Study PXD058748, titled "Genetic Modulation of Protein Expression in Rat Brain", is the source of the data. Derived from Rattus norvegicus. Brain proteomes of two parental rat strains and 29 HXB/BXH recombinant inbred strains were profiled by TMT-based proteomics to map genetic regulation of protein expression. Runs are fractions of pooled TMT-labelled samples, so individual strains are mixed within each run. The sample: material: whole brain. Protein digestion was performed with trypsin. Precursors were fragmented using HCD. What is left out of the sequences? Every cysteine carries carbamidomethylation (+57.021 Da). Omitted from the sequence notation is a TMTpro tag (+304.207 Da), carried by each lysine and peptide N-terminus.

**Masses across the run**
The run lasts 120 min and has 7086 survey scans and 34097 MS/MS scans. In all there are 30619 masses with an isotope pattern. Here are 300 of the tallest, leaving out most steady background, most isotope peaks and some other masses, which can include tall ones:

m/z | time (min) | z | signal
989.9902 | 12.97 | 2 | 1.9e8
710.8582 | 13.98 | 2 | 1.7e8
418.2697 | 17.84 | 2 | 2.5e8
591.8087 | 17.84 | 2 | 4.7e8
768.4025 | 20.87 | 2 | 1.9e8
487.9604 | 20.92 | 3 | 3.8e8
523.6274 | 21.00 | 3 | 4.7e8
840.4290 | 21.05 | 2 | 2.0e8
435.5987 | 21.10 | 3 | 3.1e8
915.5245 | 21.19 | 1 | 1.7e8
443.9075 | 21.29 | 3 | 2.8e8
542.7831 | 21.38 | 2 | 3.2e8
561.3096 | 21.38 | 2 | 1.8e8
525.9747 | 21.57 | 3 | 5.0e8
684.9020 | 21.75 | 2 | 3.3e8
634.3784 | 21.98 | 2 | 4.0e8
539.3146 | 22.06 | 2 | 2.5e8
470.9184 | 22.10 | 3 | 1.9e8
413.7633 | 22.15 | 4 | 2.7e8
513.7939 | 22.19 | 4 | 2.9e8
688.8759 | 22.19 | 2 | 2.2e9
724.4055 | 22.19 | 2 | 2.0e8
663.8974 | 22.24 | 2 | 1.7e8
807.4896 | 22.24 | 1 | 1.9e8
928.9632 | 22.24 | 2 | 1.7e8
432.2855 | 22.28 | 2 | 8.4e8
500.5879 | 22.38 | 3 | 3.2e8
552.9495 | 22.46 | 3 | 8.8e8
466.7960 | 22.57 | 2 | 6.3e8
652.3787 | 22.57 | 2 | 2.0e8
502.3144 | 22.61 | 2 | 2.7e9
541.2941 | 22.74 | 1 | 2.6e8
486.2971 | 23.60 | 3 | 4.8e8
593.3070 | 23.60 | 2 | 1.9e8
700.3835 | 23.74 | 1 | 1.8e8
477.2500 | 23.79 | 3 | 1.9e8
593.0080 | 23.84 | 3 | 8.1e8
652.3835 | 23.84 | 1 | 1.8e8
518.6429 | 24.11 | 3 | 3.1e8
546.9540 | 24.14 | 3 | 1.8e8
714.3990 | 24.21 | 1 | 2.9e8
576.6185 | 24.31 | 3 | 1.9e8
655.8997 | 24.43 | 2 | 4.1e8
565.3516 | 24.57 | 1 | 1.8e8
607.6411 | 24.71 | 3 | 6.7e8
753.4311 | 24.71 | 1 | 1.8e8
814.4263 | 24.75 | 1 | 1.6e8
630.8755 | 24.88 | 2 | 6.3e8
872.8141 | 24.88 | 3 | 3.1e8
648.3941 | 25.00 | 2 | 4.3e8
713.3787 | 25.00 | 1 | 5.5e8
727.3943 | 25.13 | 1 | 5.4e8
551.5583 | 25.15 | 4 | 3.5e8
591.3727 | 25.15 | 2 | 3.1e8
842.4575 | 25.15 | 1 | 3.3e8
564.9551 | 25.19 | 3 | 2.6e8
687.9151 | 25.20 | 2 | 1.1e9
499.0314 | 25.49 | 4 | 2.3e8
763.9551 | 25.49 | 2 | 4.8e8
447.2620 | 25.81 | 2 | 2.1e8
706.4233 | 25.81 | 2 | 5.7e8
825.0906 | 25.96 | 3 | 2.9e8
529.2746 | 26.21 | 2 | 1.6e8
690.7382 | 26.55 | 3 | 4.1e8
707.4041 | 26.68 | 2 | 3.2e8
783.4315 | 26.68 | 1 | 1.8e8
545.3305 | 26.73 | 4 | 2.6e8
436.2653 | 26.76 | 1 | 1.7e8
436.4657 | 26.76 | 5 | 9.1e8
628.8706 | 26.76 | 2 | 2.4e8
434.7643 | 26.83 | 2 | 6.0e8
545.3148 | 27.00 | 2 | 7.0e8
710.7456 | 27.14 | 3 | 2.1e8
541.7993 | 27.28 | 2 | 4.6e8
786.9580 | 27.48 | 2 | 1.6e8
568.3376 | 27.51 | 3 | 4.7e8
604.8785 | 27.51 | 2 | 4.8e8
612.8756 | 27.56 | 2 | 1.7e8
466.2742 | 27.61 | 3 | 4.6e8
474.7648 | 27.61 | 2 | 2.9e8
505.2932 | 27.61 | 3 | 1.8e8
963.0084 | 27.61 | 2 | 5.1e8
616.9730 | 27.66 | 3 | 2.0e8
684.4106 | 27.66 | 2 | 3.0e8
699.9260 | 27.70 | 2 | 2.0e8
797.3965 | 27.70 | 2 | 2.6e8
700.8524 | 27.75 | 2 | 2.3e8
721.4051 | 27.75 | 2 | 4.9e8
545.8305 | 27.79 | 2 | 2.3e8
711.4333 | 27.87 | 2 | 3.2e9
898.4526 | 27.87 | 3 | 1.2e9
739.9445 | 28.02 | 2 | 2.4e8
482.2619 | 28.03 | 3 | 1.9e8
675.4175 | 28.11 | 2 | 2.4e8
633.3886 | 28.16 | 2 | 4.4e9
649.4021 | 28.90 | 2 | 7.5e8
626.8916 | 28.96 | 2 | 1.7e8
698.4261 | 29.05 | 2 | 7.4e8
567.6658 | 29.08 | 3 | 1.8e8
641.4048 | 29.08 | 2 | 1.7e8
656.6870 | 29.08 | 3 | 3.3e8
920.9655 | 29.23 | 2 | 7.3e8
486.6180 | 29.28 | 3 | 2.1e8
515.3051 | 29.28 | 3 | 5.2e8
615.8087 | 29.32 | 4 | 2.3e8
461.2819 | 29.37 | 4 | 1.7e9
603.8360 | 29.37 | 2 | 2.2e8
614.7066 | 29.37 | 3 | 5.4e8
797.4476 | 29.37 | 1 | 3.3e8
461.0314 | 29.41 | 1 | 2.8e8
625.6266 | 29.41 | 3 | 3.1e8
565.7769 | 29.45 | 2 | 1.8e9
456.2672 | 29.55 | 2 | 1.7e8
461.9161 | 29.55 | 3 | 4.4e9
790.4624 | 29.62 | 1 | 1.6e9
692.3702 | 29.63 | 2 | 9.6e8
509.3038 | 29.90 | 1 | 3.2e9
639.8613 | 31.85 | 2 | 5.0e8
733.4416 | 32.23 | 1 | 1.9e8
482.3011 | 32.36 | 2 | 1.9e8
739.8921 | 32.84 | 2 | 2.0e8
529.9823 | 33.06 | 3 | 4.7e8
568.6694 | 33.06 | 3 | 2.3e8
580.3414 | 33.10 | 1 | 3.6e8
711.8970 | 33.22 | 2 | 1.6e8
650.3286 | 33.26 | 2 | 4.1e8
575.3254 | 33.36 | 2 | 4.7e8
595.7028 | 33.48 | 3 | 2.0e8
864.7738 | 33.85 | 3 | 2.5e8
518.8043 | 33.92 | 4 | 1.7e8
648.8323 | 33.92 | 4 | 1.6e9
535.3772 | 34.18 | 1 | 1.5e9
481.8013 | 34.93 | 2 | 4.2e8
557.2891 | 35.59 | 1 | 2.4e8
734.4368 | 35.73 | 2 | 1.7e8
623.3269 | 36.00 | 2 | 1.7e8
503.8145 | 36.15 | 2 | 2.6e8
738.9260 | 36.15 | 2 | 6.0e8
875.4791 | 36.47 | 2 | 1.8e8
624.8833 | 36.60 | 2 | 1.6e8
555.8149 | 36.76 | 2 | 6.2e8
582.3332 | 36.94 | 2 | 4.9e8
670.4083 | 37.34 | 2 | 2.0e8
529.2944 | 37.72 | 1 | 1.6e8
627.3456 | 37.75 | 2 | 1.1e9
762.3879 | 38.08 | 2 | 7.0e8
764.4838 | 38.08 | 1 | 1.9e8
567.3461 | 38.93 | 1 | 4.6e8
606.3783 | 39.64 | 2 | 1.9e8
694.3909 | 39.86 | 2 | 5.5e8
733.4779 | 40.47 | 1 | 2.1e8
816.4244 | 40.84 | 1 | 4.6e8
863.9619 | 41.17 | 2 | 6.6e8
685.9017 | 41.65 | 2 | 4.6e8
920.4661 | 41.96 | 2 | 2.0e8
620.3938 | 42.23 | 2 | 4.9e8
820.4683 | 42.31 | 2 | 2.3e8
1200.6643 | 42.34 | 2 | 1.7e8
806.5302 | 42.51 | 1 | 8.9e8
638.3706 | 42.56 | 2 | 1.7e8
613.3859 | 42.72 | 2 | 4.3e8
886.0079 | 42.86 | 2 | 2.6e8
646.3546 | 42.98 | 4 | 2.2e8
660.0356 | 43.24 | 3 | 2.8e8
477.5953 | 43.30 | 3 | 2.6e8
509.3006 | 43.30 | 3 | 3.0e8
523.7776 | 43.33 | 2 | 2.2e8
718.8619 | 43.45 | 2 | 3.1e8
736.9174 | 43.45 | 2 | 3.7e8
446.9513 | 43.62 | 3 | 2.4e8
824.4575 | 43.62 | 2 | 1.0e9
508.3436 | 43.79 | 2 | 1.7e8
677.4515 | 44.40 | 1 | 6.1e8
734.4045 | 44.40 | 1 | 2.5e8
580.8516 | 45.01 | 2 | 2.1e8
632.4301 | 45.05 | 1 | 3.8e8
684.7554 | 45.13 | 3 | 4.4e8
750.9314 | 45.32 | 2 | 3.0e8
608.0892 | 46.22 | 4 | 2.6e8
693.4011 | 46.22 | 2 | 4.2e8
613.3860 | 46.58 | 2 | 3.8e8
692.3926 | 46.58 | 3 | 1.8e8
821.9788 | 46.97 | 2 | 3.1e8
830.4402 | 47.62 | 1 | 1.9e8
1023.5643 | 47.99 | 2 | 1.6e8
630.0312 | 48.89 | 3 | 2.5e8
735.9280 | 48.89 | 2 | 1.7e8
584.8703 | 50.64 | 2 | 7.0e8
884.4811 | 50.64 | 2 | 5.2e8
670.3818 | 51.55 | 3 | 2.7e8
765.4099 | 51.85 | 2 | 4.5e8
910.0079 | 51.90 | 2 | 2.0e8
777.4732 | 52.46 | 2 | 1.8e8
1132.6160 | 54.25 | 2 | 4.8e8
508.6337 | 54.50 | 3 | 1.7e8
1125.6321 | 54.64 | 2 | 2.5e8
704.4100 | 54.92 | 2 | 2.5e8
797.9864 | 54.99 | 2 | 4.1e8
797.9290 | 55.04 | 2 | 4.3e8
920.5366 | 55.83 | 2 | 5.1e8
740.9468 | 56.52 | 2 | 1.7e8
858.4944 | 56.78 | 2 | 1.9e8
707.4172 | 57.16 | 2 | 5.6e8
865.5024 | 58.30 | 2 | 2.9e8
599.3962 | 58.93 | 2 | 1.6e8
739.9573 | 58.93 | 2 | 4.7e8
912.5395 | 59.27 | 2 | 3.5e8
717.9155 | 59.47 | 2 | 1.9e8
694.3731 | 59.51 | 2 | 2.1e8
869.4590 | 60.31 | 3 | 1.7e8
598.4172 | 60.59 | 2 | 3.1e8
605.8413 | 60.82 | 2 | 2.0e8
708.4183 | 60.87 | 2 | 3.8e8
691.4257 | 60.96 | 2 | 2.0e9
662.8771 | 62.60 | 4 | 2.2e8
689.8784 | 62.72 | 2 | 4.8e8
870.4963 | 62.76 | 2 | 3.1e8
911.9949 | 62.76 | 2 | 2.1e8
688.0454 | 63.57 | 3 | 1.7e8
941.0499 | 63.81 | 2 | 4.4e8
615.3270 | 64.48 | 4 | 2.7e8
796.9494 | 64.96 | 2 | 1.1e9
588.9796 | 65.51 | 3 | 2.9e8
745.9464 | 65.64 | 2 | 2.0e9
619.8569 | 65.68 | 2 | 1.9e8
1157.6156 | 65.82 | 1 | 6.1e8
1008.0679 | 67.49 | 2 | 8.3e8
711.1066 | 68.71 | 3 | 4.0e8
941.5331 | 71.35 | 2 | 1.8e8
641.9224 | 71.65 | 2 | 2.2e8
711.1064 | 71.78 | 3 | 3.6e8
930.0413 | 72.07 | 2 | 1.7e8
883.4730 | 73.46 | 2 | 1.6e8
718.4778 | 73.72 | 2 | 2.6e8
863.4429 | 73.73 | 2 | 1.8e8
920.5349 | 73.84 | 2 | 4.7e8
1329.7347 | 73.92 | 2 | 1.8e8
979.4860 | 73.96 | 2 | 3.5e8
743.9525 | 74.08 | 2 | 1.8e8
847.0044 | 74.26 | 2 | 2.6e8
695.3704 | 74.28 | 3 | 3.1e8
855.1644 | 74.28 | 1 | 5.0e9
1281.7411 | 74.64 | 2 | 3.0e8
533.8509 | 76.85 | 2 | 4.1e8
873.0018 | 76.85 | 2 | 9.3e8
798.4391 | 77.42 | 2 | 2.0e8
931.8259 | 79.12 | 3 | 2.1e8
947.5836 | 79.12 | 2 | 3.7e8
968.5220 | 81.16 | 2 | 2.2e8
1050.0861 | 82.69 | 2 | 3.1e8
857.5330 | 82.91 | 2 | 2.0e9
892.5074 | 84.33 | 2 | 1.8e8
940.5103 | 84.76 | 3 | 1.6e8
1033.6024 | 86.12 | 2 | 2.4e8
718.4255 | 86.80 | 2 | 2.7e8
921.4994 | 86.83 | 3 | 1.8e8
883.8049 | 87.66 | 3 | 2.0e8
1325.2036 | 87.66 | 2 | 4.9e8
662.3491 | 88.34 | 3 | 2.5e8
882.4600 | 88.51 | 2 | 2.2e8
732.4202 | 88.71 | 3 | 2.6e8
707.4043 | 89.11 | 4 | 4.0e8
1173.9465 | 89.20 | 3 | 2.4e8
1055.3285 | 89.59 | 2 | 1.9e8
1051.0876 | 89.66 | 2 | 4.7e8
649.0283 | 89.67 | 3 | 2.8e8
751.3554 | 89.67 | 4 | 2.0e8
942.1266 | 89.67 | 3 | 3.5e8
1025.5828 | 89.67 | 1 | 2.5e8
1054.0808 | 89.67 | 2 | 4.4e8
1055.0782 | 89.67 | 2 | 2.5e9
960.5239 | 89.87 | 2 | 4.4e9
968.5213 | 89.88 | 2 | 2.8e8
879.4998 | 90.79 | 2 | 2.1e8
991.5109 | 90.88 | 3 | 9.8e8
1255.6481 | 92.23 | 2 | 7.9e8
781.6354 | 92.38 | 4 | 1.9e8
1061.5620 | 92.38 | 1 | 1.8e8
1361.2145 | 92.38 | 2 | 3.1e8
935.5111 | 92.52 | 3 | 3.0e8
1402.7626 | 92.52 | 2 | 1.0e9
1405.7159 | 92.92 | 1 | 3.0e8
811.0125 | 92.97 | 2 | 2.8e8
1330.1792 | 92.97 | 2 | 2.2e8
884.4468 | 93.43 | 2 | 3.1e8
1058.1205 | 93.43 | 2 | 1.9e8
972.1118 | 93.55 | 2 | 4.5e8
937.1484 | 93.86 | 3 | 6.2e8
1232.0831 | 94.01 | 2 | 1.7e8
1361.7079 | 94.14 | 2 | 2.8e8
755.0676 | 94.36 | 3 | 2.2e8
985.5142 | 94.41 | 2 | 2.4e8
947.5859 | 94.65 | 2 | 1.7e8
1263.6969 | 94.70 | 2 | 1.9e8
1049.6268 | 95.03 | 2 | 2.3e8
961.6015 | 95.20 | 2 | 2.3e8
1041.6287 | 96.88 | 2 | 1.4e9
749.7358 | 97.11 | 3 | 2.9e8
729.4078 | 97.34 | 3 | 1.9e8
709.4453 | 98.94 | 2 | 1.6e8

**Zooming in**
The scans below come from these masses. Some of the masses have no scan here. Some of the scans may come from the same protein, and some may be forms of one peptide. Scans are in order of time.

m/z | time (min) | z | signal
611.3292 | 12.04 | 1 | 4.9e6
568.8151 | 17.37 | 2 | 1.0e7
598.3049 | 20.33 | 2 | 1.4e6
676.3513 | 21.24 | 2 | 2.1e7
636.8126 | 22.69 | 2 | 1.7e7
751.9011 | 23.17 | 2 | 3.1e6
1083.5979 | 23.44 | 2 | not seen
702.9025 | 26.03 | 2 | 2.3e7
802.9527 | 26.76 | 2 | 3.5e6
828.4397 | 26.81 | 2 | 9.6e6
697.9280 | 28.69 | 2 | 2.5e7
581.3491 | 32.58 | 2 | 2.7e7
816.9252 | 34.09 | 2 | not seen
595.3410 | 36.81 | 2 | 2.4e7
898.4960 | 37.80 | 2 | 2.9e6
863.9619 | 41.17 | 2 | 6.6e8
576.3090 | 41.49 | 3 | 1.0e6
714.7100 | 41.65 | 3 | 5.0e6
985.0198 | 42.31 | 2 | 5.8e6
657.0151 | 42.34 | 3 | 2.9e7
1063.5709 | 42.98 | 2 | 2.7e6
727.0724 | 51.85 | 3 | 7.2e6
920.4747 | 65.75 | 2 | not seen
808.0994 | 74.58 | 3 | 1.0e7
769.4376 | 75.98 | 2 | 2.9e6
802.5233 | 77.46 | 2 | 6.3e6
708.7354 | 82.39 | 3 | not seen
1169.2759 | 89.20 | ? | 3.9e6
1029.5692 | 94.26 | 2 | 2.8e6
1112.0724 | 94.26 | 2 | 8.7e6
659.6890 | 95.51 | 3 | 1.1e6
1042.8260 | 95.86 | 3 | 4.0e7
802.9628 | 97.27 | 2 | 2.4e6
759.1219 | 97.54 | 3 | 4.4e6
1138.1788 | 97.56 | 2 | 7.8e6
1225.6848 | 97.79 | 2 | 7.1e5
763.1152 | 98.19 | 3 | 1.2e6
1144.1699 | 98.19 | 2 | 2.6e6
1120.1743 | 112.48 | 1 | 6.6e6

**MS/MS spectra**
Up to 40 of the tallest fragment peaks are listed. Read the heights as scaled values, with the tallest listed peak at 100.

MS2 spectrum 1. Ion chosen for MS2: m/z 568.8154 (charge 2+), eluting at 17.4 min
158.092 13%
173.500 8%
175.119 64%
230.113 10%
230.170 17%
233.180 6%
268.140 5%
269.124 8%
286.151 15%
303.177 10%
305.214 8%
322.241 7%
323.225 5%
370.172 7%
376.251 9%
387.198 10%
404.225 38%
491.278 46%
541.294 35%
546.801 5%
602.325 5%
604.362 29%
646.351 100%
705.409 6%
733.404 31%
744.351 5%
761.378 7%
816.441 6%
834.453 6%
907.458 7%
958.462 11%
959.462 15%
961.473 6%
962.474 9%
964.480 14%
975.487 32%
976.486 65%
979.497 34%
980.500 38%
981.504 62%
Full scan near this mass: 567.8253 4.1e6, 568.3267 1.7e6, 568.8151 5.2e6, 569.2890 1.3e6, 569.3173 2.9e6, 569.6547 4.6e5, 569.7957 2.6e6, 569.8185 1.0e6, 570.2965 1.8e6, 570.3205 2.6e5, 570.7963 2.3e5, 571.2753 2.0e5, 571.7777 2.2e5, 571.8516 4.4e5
Assignment: ADLETQR (very high, 99%)
What each peak is: y1-NH3 158.09, y1 175.12, internal TQ 230.11, y2-NH3 286.15, y2 303.18, intact tag 305.21, b1 376.25, y3-NH3 387.20, y3 404.23, b2 491.28, b3 604.36, y5 646.35, a4 705.41, b4 733.40, y6-NH3 744.35, y6 761.38, b5-H2O 816.44, b5 834.45

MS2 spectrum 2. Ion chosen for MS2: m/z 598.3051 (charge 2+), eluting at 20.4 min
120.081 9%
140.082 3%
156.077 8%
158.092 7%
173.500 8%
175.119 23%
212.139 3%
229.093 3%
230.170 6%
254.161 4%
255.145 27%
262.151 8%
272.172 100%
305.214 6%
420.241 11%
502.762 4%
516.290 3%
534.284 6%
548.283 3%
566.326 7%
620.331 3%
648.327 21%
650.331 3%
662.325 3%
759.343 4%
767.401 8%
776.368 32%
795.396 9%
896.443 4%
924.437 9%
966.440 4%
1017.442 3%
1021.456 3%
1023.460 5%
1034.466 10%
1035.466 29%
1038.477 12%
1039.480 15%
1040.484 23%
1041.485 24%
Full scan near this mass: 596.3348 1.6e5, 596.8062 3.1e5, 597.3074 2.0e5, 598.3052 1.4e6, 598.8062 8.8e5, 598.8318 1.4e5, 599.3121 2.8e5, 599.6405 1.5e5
Assignment: DNNFEPR (very high, 99%)
What each peak is: Imm-F 120.08, y1-NH3 158.09, y1 175.12, internal NN 229.09, y2-H2O 254.16, y2-NH3 255.15, y2 272.17, intact tag 305.21, b1 420.24, b2 534.28, y4 548.28, a3 620.33, b3 648.33, y5 662.33, y6-NH3 759.34, a4 767.40, y6 776.37, b4 795.40, a5 896.44, b5 924.44

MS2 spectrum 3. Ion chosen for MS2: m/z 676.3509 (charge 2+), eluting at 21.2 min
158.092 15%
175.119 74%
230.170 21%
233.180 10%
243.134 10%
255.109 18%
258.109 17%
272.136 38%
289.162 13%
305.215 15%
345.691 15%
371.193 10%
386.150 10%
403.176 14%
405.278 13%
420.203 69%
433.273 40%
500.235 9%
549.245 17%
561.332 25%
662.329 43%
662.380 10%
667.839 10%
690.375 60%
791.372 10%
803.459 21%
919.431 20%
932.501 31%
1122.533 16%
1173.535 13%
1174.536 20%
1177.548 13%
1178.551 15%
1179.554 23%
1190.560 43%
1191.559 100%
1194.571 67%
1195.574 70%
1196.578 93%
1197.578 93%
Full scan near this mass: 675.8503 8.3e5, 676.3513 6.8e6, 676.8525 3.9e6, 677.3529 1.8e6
Assignment: QQEIEMNR (very high, 99%)
What each peak is: y1-NH3 158.09, y1 175.12, internal EI 243.13, internal QE 258.11, y2-NH3 272.14, y2 289.16, intact tag 305.22, internal QEI 371.19, y3-NH3 403.18, a1 405.28, y3 420.20, b1 433.27, internal QEIE 500.24, y4 549.25, b2 561.33, y5 662.33, a3 662.38, precursor-NH3++ 667.84, b3 690.38, y6 791.37, b4 803.46, y7 919.43, b5 932.50

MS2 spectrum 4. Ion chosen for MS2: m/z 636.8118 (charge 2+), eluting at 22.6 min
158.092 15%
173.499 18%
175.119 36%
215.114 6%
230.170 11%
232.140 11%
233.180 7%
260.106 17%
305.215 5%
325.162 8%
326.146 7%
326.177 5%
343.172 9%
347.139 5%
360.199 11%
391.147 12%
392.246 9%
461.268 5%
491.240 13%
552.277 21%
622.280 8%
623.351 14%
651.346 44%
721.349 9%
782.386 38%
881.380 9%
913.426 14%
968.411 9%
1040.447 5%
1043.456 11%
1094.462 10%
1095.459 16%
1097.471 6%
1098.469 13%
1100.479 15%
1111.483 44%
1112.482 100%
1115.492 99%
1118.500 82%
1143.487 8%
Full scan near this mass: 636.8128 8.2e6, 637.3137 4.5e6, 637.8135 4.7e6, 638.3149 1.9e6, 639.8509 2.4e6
Assignment: SCVMMQGR (very high, 99%)
What each peak is: y1-NH3 158.09, y1 175.12, y2-NH3 215.11, y2 232.14, intact tag 305.22, y3-NH3 343.17, y3 360.20, internal CVM 391.15, b1 392.25, y4 491.24, b2 552.28, y5 622.28, a3 623.35, b3 651.35, y6 721.35, b4 782.39, y7 881.38, b5 913.43

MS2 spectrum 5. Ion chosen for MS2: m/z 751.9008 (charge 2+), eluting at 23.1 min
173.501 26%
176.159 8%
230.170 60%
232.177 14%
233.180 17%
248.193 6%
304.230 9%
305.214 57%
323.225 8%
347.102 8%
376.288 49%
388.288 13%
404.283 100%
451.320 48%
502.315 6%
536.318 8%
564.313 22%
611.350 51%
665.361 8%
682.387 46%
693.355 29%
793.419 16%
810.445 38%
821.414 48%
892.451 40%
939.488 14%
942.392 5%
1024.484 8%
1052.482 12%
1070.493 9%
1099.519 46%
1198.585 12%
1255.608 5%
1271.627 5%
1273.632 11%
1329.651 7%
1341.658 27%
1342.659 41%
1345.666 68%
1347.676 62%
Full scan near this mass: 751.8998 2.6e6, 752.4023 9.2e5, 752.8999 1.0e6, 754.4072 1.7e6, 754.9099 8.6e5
Assignment: VCEGAACK (very high, 99%)
What each peak is: intact tag 305.21, internal CEG 347.10, a1 376.29, b1 404.28, y1 451.32, a2 536.32, b2 564.31, y2 611.35, a3 665.36, y3 682.39, b3 693.36, y5-NH3 793.42, y5 810.45, b5 821.41, b6 892.45, y6 939.49, a7 1024.48, b7 1052.48, y7 1099.52

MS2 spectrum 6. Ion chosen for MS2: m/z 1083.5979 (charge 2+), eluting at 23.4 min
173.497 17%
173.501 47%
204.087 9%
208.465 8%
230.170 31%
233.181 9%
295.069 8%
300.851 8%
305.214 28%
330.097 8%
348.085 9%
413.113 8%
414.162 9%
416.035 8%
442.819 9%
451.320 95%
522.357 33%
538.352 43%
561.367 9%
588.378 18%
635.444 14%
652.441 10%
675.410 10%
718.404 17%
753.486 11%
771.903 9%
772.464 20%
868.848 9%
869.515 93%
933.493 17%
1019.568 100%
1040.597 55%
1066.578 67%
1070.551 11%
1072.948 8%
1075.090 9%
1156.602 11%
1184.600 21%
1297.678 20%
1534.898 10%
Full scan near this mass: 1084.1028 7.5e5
Assignment: GNIETNHNLPPSHK (very high, 99%)
What each peak is: intact tag 305.21, y1 451.32, a3 561.37, y2 588.38, y3 675.41, b4 718.40, y4 772.46, y5 869.52, b6 933.49, b7 1070.55, precursor-NH3++ 1075.09, a8 1156.60, b8 1184.60, b9 1297.68

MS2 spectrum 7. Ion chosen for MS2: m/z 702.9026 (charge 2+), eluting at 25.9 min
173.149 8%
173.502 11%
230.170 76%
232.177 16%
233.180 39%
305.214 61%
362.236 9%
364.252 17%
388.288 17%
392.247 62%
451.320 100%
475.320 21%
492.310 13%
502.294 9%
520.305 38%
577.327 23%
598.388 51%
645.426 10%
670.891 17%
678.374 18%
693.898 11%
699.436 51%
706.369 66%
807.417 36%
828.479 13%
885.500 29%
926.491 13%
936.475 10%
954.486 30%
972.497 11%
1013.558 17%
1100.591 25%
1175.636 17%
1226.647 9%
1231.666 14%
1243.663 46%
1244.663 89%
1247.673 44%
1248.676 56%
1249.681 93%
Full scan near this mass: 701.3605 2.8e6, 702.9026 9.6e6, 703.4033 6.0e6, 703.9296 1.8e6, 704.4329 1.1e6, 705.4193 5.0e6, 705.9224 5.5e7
Assignment: SQGETFK (very high, 99%)
What each peak is: intact tag 305.21, a1 364.25, b1 392.25, y1 451.32, a2 492.31, b2-H2O 502.29, b2 520.31, b3 577.33, y2 598.39, a4 678.37, precursor-H2O++ 693.90, y3 699.44, b4 706.37, b5 807.42, y4 828.48, y5 885.50, a6 926.49, b6-H2O 936.48, b6 954.49, y6 1013.56

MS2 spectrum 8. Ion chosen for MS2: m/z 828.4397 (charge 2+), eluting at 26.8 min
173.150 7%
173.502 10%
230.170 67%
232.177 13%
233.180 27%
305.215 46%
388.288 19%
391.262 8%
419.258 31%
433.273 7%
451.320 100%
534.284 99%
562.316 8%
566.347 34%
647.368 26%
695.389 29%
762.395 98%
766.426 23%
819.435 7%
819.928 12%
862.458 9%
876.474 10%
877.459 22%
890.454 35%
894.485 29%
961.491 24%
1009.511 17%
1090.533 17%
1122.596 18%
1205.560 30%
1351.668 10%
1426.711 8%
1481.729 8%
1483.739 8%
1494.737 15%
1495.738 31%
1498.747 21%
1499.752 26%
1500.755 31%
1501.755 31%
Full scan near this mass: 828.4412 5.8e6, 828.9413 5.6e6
Assignment: NDLDQAEDK (very high, 99%)
What each peak is: intact tag 305.22, a1 391.26, b1 419.26, y1 451.32, b2 534.28, y2 566.35, b3 647.37, y3 695.39, b4 762.40, y4 766.43, precursor-H2O++ 819.44, precursor-NH3++ 819.93, a5 862.46, y5-H2O 876.47, y5-NH3 877.46, b5 890.45, y5 894.49, b6 961.49, y6 1009.51, b7 1090.53, y7 1122.60, b8 1205.56

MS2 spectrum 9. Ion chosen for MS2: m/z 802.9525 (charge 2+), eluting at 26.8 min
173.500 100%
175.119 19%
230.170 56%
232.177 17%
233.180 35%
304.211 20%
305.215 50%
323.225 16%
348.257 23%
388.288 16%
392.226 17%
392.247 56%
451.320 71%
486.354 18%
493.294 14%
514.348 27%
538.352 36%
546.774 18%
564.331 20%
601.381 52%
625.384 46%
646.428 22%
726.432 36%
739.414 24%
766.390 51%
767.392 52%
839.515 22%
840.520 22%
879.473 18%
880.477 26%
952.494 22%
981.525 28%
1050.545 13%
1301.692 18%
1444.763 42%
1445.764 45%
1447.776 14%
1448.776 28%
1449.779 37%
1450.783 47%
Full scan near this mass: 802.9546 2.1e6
Assignment: STASDLTSSK (very high, 99%)
What each peak is: intact tag 305.22, b1 392.25, y1 451.32, b2 493.29, y2 538.35, b3 564.33, y3 625.38, y4 726.43, b5 766.39, y5 839.52, y5 isotope 840.52, b6 879.47

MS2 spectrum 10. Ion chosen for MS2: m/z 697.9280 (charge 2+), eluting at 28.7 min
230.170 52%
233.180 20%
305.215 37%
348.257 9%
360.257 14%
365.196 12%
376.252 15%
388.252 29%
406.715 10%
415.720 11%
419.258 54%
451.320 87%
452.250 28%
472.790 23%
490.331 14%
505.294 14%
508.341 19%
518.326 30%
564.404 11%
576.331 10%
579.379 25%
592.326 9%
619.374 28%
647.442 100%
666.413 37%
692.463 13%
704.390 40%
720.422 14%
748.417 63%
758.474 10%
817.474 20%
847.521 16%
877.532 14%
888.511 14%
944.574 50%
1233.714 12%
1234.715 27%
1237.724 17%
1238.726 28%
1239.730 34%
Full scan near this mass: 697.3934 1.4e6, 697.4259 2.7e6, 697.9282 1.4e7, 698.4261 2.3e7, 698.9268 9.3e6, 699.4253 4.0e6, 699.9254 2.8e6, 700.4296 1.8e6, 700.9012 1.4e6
Assignment: NVTEPVK (high, 95%)
What each peak is: intact tag 305.22, b1 419.26, y1 451.32, a2 490.33, b2 518.33, b3 619.37, y3 647.44, a4 720.42, b4 748.42, y4-H2O 758.47, y5 877.53
Apparently also in the isolation window: AEAQIAGK [z=2] - b2 505.29, y2 508.34, b3 576.33, y3 579.38, y4 692.46, b4 704.39, b5 817.47, b6 888.51

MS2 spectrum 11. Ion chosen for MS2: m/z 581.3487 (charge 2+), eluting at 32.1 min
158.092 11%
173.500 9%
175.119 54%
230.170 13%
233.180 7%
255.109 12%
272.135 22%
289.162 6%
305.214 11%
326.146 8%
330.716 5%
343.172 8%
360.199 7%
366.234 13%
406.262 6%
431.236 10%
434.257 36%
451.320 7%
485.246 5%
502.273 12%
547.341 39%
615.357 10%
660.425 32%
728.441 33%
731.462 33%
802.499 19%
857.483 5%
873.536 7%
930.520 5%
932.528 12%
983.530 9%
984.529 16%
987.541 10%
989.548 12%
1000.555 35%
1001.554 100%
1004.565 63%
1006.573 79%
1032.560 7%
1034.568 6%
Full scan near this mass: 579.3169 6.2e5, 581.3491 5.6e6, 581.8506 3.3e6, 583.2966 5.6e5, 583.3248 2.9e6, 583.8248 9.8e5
Assignment: ELIAAANR (very high, 99%)
What each peak is: y1-NH3 158.09, y1 175.12, y2-NH3 272.14, y2 289.16, intact tag 305.21, y3-NH3 343.17, y3 360.20, a1 406.26, y4 431.24, b1 434.26, y5-NH3 485.25, y5 502.27, b2 547.34, y6 615.36, b3 660.43, y7 728.44, b4 731.46, b5 802.50, b6 873.54

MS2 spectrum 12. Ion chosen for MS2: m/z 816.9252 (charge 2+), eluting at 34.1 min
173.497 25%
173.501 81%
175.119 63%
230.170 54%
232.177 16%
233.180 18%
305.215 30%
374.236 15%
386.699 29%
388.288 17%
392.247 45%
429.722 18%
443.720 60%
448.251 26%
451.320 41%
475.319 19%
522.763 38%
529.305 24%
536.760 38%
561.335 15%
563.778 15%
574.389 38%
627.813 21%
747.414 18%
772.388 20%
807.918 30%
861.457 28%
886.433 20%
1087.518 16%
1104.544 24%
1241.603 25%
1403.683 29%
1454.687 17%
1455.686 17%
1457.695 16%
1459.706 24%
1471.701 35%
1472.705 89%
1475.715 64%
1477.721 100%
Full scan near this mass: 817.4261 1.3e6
Assignment: SHNENWLSVSR (very high, 99%)
What each peak is: y1 175.12, intact tag 305.22, b1 392.25, b5++ 443.72, y4 448.25, b2 529.31, b6++ 536.76, y5 561.34, b8-H2O++ 627.81, y6 747.41, b4 772.39, precursor-H2O++ 807.92, y7 861.46, b5 886.43, y9-NH3 1087.52, y9 1104.54, y10 1241.60

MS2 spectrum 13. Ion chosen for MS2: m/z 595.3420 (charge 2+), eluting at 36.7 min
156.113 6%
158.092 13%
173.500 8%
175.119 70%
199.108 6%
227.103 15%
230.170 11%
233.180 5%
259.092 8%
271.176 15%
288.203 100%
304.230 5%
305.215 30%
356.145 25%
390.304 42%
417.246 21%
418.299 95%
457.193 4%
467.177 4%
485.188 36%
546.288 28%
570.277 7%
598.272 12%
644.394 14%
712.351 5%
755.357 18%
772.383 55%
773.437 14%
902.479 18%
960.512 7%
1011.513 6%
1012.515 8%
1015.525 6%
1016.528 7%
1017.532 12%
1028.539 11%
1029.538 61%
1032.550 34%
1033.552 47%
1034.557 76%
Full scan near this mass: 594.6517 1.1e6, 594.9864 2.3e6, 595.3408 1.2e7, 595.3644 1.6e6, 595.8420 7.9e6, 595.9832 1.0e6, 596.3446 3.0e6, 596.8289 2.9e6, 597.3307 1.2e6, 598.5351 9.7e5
Assignment: IPEEEIR (very high, 98%)
What each peak is: y1-NH3 158.09, y1 175.12, internal PE-CO 199.11, internal PE 227.10, internal EE 259.09, y2-NH3 271.18, y2 288.20, intact tag 305.22, internal PEE 356.15, a1 390.30, y3 417.25, b1 418.30, internal PEEE 485.19, y4 546.29, internal PEEEI 598.27, b3 644.39, y6-NH3 755.36, y6 772.38, b4 773.44, b5 902.48

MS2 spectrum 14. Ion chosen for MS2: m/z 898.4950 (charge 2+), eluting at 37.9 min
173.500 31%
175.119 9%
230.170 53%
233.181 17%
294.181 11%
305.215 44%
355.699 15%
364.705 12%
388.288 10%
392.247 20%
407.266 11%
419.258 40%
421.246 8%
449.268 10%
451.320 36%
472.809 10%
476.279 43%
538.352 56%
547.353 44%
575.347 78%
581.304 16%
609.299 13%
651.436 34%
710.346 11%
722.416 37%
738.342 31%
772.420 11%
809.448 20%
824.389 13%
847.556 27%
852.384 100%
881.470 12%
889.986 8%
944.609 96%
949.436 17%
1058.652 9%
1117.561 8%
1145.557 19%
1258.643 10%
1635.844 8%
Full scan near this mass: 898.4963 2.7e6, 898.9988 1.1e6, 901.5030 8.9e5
Assignment: SGCENPPVISK (very high, 99%)
What each peak is: internal PPV 294.18, intact tag 305.22, b1 392.25, internal PPVI 407.27, b2 449.27, y1 451.32, y6++ 472.81, y2 538.35, a3 581.30, b3 609.30, y3 651.44, a4 710.35, b4 738.34, a5 824.39, y5 847.56, b5 852.38, precursor-NH3++ 889.99, y6 944.61, b6 949.44, y7 1058.65, a8 1117.56, b8 1145.56, b9 1258.64

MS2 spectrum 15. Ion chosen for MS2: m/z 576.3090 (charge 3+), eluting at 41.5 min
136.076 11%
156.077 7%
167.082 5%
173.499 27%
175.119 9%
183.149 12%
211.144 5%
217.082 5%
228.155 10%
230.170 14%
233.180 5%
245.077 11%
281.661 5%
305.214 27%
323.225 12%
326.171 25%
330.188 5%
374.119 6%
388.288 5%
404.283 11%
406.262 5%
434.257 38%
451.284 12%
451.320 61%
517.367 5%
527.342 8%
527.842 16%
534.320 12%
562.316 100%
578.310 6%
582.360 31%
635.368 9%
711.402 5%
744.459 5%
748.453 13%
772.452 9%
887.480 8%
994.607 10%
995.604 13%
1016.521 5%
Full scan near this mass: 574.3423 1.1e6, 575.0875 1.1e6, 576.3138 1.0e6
Assignment: EQPLDEEMK (very high, 99%)
What each peak is: internal PL-CO 183.15, internal PL 211.14, internal DE-CO 217.08, internal DE 245.08, intact tag 305.21, internal PLD 326.17, internal DEE 374.12, a1 406.26, b1 434.26, y1 451.32, a2 534.32, b2 562.32, y2 582.36, y3 711.40, a4 744.46, b4 772.45, b5 887.48, b6 1016.52

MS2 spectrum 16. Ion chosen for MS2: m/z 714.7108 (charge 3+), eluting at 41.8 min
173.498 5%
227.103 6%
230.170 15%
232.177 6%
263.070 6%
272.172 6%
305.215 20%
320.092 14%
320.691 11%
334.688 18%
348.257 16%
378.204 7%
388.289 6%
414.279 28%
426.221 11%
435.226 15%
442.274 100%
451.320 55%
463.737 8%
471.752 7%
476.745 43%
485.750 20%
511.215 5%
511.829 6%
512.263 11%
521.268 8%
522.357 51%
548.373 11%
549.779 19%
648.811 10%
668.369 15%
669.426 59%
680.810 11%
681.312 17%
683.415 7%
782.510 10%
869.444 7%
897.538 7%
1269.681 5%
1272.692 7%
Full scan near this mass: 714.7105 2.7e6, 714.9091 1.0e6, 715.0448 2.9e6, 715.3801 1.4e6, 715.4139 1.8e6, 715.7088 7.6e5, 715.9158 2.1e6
Assignment: HPESNTAGM[Oxidation]DIFAK (very high, 99%)
What each peak is: internal PE 227.10, internal M[Oxidation]D 263.07, intact tag 305.22, internal GM[Oxidation]D 320.09, b3++ 334.69, b4++ 378.20, a1 414.28, b5-H2O++ 426.22, b5++ 435.23, b1 442.27, y1 451.32, b6-H2O++ 476.75, b6++ 485.75, b7-H2O++ 512.26, b7++ 521.27, y2 522.36, b8++ 549.78, b3 668.37, y3 669.43, b10++ 680.81, b10++ isotope 681.31, y4 782.51, b5 869.44, y5 897.54

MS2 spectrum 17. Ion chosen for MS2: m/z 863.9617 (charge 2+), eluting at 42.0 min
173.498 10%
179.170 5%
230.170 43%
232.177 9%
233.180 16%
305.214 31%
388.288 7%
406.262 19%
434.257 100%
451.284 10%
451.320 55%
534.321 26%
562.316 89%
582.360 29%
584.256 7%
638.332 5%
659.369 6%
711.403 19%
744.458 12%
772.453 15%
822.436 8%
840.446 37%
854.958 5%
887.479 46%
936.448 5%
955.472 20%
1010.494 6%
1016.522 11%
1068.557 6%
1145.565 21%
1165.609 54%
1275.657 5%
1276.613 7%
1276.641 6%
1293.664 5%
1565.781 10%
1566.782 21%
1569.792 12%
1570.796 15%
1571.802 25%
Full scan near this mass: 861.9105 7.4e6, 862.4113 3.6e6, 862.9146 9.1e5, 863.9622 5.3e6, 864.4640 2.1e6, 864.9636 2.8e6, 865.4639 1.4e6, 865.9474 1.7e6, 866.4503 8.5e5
Same neutral mass as scan 15, in a different charge state. Shared peaks include scan 15's b1, b2, b4, b5, b6, y1, y2 and y3.
Assignment: EQPLDEEMK (very high, 99%)
What each peak is: intact tag 305.21, a1 406.26, b1 434.26, y1 451.32, a2 534.32, b2 562.32, y2 582.36, internal PLDEE 584.26, y8-H2O++ 638.33, b3 659.37, y3 711.40, a4 744.46, b4 772.45, y4-H2O 822.44, y4 840.45, precursor-H2O++ 854.96, b5 887.48, y5 955.47, b6 1016.52, y6 1068.56, b7 1145.57, y7 1165.61, y8-H2O 1275.66, b8 1276.61, y8-NH3 1276.64, y8 1293.66

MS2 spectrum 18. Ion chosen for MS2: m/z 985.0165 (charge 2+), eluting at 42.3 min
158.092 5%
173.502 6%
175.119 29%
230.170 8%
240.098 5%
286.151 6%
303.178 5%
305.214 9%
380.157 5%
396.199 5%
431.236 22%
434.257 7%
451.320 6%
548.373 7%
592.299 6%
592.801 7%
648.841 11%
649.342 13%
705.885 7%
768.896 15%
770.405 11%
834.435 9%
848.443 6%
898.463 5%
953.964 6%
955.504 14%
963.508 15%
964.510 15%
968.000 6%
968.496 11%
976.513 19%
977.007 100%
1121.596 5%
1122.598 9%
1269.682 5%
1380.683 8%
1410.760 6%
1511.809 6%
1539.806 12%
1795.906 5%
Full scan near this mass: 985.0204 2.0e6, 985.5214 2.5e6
Assignment: EREEATYLLEQQR (very high, 99%)
What each peak is: y1-NH3 158.09, y1 175.12, y2-NH3 286.15, y2 303.18, intact tag 305.21, y3 431.24, b1 434.26, b7++ 592.30, b7++ isotope 592.80, b8++ 648.84, b8++ isotope 649.34, b4 848.44, precursor-NH3++ 976.51, y9 1121.60

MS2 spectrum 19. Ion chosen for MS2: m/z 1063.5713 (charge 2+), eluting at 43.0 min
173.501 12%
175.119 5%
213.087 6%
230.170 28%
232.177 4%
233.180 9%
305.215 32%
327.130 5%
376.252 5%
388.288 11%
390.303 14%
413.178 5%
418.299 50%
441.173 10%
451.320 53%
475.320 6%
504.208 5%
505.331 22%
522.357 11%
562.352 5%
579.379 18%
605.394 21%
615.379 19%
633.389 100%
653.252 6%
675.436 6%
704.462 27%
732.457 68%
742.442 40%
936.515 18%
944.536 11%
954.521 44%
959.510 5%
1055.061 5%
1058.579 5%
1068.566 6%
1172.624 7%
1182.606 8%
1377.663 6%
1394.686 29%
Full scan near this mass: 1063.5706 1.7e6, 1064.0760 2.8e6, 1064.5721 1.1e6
Assignment: LSQVPDNNPDYQK (very high, 99%)
What each peak is: internal PD 213.09, intact tag 305.22, internal PDN 327.13, a1 390.30, b1 418.30, internal PDNN 441.17, y1 451.32, internal PDYQ 504.21, b2 505.33, y2-NH3 562.35, y2 579.38, a3 605.39, b3-H2O 615.38, b3 633.39, internal PDNNPD 653.25, a4 704.46, b4 732.46, y3 742.44, y5-H2O 936.52, b6 944.54, y5 954.52, precursor-NH3++ 1055.06, b7 1058.58, y6 1068.57, b8 1172.62, y7 1182.61, y9-NH3 1377.66, y9 1394.69

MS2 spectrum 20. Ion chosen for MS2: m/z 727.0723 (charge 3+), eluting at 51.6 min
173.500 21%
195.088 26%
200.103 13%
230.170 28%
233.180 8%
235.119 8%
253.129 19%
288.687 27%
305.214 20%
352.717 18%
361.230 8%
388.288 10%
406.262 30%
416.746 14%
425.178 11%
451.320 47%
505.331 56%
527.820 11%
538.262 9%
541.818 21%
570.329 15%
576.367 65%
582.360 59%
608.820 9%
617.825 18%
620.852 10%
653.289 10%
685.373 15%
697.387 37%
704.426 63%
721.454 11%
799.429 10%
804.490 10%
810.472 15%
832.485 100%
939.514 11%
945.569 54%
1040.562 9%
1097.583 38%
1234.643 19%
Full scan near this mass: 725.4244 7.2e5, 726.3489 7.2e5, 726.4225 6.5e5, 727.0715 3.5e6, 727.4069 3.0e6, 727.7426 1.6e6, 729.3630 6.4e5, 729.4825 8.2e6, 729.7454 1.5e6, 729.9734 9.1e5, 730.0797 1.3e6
Assignment: TVAQQIHGTEIDMK (very high, 99%)
What each peak is: internal HG 195.09, internal AQ 200.10, intact tag 305.21, b1 406.26, internal HGTE 425.18, y1 451.32, b2 505.33, b7++ 541.82, b8++ 570.33, b3 576.37, y2 582.36, y8-H2O++ 608.82, y8++ 617.83, b9++ 620.85, b10++ 685.37, y3 697.39, b4 704.43, b12++ 799.43, a5 804.49, y4 810.47, b5 832.49, y5 939.51, b6 945.57, y6 1040.56, y7 1097.58, y8 1234.64

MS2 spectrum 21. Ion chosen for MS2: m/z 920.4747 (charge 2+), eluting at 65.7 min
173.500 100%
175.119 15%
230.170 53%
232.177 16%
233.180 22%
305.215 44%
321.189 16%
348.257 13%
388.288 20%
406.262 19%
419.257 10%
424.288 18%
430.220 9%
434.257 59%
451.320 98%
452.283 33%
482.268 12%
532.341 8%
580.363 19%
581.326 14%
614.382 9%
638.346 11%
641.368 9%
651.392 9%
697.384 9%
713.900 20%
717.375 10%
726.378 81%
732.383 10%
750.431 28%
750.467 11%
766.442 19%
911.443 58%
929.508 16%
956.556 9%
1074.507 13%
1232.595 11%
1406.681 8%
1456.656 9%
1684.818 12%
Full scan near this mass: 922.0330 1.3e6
Assignment: EFGSADYWEK (very high, 99%)
What each peak is: intact tag 305.22, a1 406.26, b1 434.26, y1 451.32, y2 580.36, b2 581.33, b3 638.35, y3 766.44, b6 911.44, y4 929.51, b7 1074.51, y9 1406.68

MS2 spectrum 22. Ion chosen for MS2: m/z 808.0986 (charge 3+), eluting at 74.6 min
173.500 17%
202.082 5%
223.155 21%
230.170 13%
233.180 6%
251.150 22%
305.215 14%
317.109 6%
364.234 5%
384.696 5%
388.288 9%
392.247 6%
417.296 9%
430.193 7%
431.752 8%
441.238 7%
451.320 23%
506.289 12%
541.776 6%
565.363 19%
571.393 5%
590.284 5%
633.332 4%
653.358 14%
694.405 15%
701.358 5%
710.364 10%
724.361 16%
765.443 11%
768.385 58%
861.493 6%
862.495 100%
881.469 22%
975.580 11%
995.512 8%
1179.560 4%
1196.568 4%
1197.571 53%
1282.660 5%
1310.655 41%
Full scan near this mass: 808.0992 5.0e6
Assignment: SNFDLNSDLHLPAENK (very high, 99%)
What each peak is: internal NS 202.08, internal LH-CO 223.16, internal LH 251.15, intact tag 305.22, internal NSD 317.11, internal LHL 364.23, b1 392.25, internal DLNS 430.19, y5++ 431.75, y1 451.32, b2 506.29, y2 565.36, b3 653.36, y3 694.41, b10++ 724.36, y4 765.44, b4 768.39, y5 862.50, b5 881.47, y6 975.58, b6 995.51, b8-H2O 1179.56, b8 1197.57, a9 1282.66, b9 1310.66

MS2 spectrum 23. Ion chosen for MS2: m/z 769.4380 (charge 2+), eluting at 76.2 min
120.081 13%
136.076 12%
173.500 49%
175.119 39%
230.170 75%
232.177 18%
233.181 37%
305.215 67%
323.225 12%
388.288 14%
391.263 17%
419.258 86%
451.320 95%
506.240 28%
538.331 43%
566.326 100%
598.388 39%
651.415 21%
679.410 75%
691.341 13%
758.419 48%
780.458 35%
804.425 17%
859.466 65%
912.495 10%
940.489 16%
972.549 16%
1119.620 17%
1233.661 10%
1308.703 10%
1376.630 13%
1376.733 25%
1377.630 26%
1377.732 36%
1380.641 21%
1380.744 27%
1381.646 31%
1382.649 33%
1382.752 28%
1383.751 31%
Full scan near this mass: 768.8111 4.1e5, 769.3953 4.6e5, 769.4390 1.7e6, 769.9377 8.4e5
Assignment: NFITCFK (very high, 99%)
What each peak is: Imm-F 120.08, intact tag 305.22, a1 391.26, b1 419.26, y1 451.32, a2 538.33, b2 566.33, y2 598.39, a3 651.42, b3 679.41, y3 758.42, b4 780.46, y4 859.47, a5 912.50, b5 940.49, y5 972.55, y6 1119.62

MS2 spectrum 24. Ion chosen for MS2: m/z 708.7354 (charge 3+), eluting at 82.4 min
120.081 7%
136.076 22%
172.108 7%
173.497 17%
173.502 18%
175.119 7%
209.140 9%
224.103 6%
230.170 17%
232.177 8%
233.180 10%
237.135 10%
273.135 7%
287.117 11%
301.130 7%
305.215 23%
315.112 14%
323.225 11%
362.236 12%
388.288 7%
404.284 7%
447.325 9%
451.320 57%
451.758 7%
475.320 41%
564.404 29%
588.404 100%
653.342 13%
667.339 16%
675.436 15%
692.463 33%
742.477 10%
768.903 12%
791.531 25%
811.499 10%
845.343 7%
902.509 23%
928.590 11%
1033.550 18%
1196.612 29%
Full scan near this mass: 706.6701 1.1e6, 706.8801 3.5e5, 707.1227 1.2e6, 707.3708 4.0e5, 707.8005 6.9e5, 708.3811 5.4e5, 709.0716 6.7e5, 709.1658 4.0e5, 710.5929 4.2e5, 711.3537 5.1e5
Assignment: GLLPGCMYHVQLK (very high, 99%)
What each peak is: Imm-Y 136.08, internal HV-CO 209.14, internal HV 237.14, internal YH-CO 273.14, internal YH 301.13, intact tag 305.22, internal PGC 315.11, b1 362.24, a2 447.33, y1 451.32, b2 475.32, y2 564.40, b3 588.40, b9++ 667.34, y3-NH3 675.44, y3 692.46, b5 742.48, y10++ 768.90, y4 791.53, b6 902.51, y5 928.59, b7 1033.55, b8 1196.61

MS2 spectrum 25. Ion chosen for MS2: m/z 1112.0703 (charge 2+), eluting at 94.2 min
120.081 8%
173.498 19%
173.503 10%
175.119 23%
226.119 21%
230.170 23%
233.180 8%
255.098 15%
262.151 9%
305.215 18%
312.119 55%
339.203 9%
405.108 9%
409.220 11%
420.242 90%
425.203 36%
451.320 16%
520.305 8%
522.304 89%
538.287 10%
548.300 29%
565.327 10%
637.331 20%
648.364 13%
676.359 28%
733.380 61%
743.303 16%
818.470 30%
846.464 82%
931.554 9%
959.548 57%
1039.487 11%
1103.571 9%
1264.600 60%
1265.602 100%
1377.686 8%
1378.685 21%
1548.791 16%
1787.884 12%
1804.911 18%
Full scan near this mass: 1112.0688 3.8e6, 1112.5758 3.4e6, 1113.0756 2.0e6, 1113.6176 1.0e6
Assignment: DQQGIIPQLCEDLFSR (very high, 99%)
What each peak is: Imm-F 120.08, y1 175.12, internal PQ 226.12, y2 262.15, intact tag 305.22, internal IPQ 339.20, internal CED 405.11, y3 409.22, b1 420.24, a2 520.31, y4 522.30, b2 548.30, y5 637.33, a3 648.36, b3 676.36, b4 733.38, internal PQLCED 743.30, a5 818.47, b5 846.46, a6 931.55, b6 959.55, y8 1039.49, precursor-NH3++ 1103.57, y10 1264.60, y11 1377.69

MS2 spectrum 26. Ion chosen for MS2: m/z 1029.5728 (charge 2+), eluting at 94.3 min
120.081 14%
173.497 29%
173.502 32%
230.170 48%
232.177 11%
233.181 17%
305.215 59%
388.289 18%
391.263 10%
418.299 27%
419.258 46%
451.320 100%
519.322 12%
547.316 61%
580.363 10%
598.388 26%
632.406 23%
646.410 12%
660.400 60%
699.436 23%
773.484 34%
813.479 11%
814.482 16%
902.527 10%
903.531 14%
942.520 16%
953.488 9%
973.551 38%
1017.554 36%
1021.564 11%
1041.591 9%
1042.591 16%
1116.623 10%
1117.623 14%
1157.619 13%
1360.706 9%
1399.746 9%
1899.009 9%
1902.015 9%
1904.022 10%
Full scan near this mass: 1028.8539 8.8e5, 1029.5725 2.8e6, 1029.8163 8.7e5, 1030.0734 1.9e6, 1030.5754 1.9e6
Assignment: NQLIEDVENTFK (very high, 99%)
What each peak is: Imm-F 120.08, intact tag 305.22, a1 391.26, b1 419.26, y1 451.32, a2 519.32, b2 547.32, y2 598.39, a3 632.41, b3 660.40, y3 699.44, b4 773.48, y4 813.48, b5 902.53, y5 942.52, b6 1017.55, y6 1041.59, b7 1116.62, b7 isotope 1117.62

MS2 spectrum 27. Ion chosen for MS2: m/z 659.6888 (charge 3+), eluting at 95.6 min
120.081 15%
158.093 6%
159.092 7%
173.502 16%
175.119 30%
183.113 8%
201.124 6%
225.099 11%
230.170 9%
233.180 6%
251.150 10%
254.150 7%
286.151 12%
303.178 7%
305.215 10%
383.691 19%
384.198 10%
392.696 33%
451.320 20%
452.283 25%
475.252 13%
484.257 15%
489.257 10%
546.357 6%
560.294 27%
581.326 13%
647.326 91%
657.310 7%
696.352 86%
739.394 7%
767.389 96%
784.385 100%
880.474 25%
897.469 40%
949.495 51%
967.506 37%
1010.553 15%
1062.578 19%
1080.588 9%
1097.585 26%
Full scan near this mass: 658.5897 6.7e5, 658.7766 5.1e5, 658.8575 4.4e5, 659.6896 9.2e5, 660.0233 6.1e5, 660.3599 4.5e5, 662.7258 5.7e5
Assignment: FEDALSLIHSAWQR (very high, 99%)
What each peak is: Imm-F 120.08, y1-NH3 158.09, Imm-W 159.09, y1 175.12, internal LS-H2O 183.11, internal LS 201.12, internal HS 225.10, internal IH 251.15, y2-NH3 286.15, y2 303.18, intact tag 305.22, y6-H2O++ 383.69, y6++ 392.70, b1 452.28, y3 489.26, y4 560.29, b2 581.33, y5 647.33, b3 696.35, a4 739.39, b4 767.39, y6 784.39, b5 880.47, y7 897.47, b6-H2O 949.50, b6 967.51, y8 1010.55, b7-H2O 1062.58, b7 1080.59, y9 1097.59

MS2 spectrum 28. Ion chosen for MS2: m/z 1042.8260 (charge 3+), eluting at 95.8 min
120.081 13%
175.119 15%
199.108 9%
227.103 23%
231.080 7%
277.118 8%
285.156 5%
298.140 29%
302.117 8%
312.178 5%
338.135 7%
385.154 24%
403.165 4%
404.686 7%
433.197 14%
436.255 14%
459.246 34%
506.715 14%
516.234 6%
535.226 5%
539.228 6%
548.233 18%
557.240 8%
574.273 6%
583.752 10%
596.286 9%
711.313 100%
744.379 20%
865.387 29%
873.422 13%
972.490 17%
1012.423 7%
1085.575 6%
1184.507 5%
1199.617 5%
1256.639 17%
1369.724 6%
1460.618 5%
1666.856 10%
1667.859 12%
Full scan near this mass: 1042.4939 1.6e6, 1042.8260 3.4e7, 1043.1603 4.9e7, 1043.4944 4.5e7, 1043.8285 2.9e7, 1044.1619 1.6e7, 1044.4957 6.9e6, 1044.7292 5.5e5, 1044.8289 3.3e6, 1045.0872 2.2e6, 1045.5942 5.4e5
Assignment: MCDPGM[Oxidation]TAFEPEALGNLVEGLDFHR (very high, 99%)
What each peak is: Imm-F 120.08, y1 175.12, internal EP-CO 199.11, internal EP 227.10, internal FE 277.12, internal LGN 285.16, internal PEA 298.14, internal PGM[Oxidation] 302.12, y2 312.18, internal PGM[Oxidation]T 403.17, b1 436.26, y3 459.25, y4 574.27, b2 596.29, b3 711.31, y6 744.38, b5 865.39, y7 873.42, y8 972.49, b6 1012.42, y9 1085.58, b8 1184.51, y10 1199.62, y11 1256.64, y12 1369.72, b10 1460.62, y15 1666.86, y15 isotope 1667.86

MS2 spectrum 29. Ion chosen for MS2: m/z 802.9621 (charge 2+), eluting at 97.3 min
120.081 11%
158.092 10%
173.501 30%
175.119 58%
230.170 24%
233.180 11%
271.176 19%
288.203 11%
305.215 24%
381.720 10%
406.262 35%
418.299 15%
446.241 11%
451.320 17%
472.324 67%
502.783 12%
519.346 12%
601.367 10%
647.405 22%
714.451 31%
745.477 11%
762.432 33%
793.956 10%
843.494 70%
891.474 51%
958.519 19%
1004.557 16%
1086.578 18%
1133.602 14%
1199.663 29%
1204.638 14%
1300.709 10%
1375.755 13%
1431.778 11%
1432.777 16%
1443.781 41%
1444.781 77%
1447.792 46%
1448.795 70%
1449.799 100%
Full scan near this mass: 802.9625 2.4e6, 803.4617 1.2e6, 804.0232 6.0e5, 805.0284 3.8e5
Assignment: TLQDEIEAILR (very high, 99%)
What each peak is: y1-NH3 158.09, y1 175.12, y2-NH3 271.18, y2 288.20, intact tag 305.22, b1 406.26, y4 472.32, b2 519.35, y5 601.37, b3 647.41, y6 714.45, b4 762.43, precursor-H2O++ 793.96, y7 843.49, b5 891.47, y8 958.52, b6 1004.56, y9 1086.58, b7 1133.60, y10 1199.66, b8 1204.64

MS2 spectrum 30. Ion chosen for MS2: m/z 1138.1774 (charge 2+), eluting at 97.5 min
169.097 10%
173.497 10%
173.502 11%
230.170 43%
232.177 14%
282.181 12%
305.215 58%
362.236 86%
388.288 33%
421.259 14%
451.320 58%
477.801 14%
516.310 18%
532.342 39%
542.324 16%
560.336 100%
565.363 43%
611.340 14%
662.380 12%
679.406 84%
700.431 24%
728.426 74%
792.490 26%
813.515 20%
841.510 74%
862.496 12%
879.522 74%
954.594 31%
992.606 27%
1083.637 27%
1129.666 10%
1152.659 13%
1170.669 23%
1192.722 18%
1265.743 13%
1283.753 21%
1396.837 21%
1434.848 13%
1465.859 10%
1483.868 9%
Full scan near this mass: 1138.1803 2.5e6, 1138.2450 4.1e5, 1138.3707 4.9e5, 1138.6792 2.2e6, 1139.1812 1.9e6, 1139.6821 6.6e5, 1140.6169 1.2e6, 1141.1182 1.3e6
Assignment: GPTPAILESLISINNK (very high, 99%)
What each peak is: internal PA 169.10, internal PAI 282.18, intact tag 305.22, b1 362.24, y1 451.32, a3 532.34, b3-H2O 542.32, b3 560.34, y2 565.36, internal PAILES 611.34, y3-NH3 662.38, y3 679.41, a5 700.43, b5 728.43, y4 792.49, a6 813.52, b6 841.51, y5-NH3 862.50, y5 879.52, b7 954.59, y6 992.61, b8 1083.64, precursor-NH3++ 1129.67, b9-H2O 1152.66, b9 1170.67, y8 1192.72, b10-H2O 1265.74, b10 1283.75, b11 1396.84, y10 1434.85, b12-H2O 1465.86, b12 1483.87

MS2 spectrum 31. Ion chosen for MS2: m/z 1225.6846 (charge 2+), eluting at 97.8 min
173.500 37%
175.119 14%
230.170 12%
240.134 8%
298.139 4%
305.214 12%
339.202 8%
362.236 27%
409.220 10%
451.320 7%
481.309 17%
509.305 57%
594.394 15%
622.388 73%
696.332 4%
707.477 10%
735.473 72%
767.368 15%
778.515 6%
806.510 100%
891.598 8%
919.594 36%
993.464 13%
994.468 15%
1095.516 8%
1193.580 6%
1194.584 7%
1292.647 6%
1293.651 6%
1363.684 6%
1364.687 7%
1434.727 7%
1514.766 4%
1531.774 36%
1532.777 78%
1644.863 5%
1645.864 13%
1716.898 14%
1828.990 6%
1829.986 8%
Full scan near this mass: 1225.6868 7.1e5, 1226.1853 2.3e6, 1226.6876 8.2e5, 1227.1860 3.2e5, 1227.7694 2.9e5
Assignment: GFLLALPAAVVTPEAASEAYR (very high, 99%)
What each peak is: y1 175.12, internal PAA 240.13, internal PEA 298.14, intact tag 305.21, internal PAAV 339.20, b1 362.24, y3 409.22, a2 481.31, b2 509.31, a3 594.39, b3 622.39, y6 696.33, a4 707.48, b4 735.47, y7 767.37, a5 778.52, b5 806.51, a6 891.60, b6 919.59, y9 993.46, y9 isotope 994.47, y11 1193.58, y11 isotope 1194.58, y12 1292.65, y12 isotope 1293.65, y13 1363.68, y13 isotope 1364.69, y14 1434.73, y15 1531.77, y16 1644.86, y18 1828.99, y18 isotope 1829.99

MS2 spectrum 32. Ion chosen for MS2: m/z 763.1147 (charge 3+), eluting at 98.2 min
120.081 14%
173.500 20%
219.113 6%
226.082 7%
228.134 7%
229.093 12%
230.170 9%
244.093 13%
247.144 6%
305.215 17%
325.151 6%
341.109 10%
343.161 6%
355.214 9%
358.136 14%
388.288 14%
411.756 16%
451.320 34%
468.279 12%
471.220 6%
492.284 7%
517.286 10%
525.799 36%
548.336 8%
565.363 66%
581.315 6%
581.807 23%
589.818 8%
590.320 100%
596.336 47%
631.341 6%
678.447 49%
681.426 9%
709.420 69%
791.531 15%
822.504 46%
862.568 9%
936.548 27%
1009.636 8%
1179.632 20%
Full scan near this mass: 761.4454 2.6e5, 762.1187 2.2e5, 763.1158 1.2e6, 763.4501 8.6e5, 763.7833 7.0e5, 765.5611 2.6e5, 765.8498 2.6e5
Assignment: YQILNNEVFAILNK (very high, 99%)
What each peak is: Imm-F 120.08, internal FA 219.11, internal NE-H2O 226.08, internal LN 228.13, internal NN 229.09, internal NE 244.09, internal VF 247.14, intact tag 305.22, internal NEV-H2O 325.15, internal NEV 343.16, internal NNE 358.14, y1 451.32, b1 468.28, internal LNNE 471.22, y2-NH3 548.34, y2 565.36, b2 596.34, y3 678.45, a3 681.43, b3 709.42, y4 791.53, b4 822.50, y5 862.57, b5 936.55, y6 1009.64, b7 1179.63

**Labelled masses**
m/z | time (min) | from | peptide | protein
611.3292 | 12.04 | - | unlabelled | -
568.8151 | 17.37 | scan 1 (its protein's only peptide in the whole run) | ADLETQR | Rras (rests on one peptide)
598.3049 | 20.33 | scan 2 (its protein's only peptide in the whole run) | DNNFEPR | Pcsk1 (rests on one peptide)
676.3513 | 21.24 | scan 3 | QQEIEMNR | Myo6
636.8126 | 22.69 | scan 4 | SCVMMQGR | Pnp
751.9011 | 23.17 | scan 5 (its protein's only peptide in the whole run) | VCEGAACK | C5 (rests on one peptide)
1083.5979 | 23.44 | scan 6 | GNIETNHNLPPSHK | a variant or close relative of Idh3g
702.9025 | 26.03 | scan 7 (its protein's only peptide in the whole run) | SQGETFK | Evi2a (rests on one peptide)
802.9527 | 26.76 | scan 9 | STASDLTSSK | Plekhm2
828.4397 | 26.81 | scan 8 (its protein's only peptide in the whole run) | NDLDQAEDK | Rabgap1l (rests on one peptide)
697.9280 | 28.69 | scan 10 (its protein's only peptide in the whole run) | NVTEPVK | Eipr1 (rests on one peptide)
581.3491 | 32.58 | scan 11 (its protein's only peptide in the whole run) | ELIAAANR | Grm3 (rests on one peptide)
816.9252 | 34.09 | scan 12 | SHNENWLSVSR | Arhgap35
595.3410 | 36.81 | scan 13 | IPEEEIR | Sh3gl3
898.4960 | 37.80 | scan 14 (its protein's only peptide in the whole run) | SGCENPPVISK | Tox4 (rests on one peptide)
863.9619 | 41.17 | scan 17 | EQPLDEEMK | Atp1a3
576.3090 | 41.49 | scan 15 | EQPLDEEMK | Atp1a3
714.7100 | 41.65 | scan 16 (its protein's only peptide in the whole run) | HPESNTAGM[Oxidation]DIFAK | Clic4 (rests on one peptide)
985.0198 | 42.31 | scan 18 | EREEATYLLEQQR | Kif1a
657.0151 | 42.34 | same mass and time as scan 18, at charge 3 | EREEATYLLEQQR | Kif1a
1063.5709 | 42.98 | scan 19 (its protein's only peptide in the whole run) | LSQVPDNNPDYQK | Lss (rests on one peptide)
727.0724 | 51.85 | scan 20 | TVAQQIHGTEIDMK | Gucy1b1
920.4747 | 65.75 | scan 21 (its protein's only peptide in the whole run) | EFGSADYWEK | Mettl13 (rests on one peptide)
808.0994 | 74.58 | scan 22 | SNFDLNSDLHLPAENK | Nrdc
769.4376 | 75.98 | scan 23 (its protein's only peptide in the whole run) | NFITCFK | UPF0598 protein C8orf82 homolog (Q642A4) (rests on one peptide)
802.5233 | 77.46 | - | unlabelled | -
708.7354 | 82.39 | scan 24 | GLLPGCMYHVQLK | Nomo1
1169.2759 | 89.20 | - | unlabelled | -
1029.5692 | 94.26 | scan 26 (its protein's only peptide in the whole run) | NQLIEDVENTFK | Ace2 (rests on one peptide)
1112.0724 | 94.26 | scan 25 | DQQGIIPQLCEDLFSR | Kif1a
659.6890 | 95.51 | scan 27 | FEDALSLIHSAWQR | Plekhm2
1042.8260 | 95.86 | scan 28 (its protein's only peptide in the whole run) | MCDPGM[Oxidation]TAFEPEALGNLVEGLDFHR | Camk2a (rests on one peptide)
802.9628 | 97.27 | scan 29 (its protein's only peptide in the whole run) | TLQDEIEAILR | Mtr (rests on one peptide)
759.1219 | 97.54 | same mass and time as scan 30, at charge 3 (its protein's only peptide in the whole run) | GPTPAILESLISINNK | Mtor (rests on one peptide)
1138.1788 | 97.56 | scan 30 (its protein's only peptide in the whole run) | GPTPAILESLISINNK | Mtor (rests on one peptide)
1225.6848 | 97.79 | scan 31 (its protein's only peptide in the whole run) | GFLLALPAAVVTPEAASEAYR | Pik3r2 (rests on one peptide)
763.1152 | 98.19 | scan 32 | YQILNNEVFAILNK | Cyfip2
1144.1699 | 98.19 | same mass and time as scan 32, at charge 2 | YQILNNEVFAILNK | Cyfip2
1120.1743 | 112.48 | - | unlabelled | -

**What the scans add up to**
- Scans 9 and 27: 2 peptides of Pleckstrin homology domain-containing family M member 2 (Plekhm2, D4A932). These scans cover residues 250-259 and 1003-1016 of its 1031 residues.
- Scans 18 and 25: 2 peptides of Kinesin-like protein KIF1A (Kif1a, F1M4A4). These scans cover residues 114-129 and 661-673 of its 1707 residues.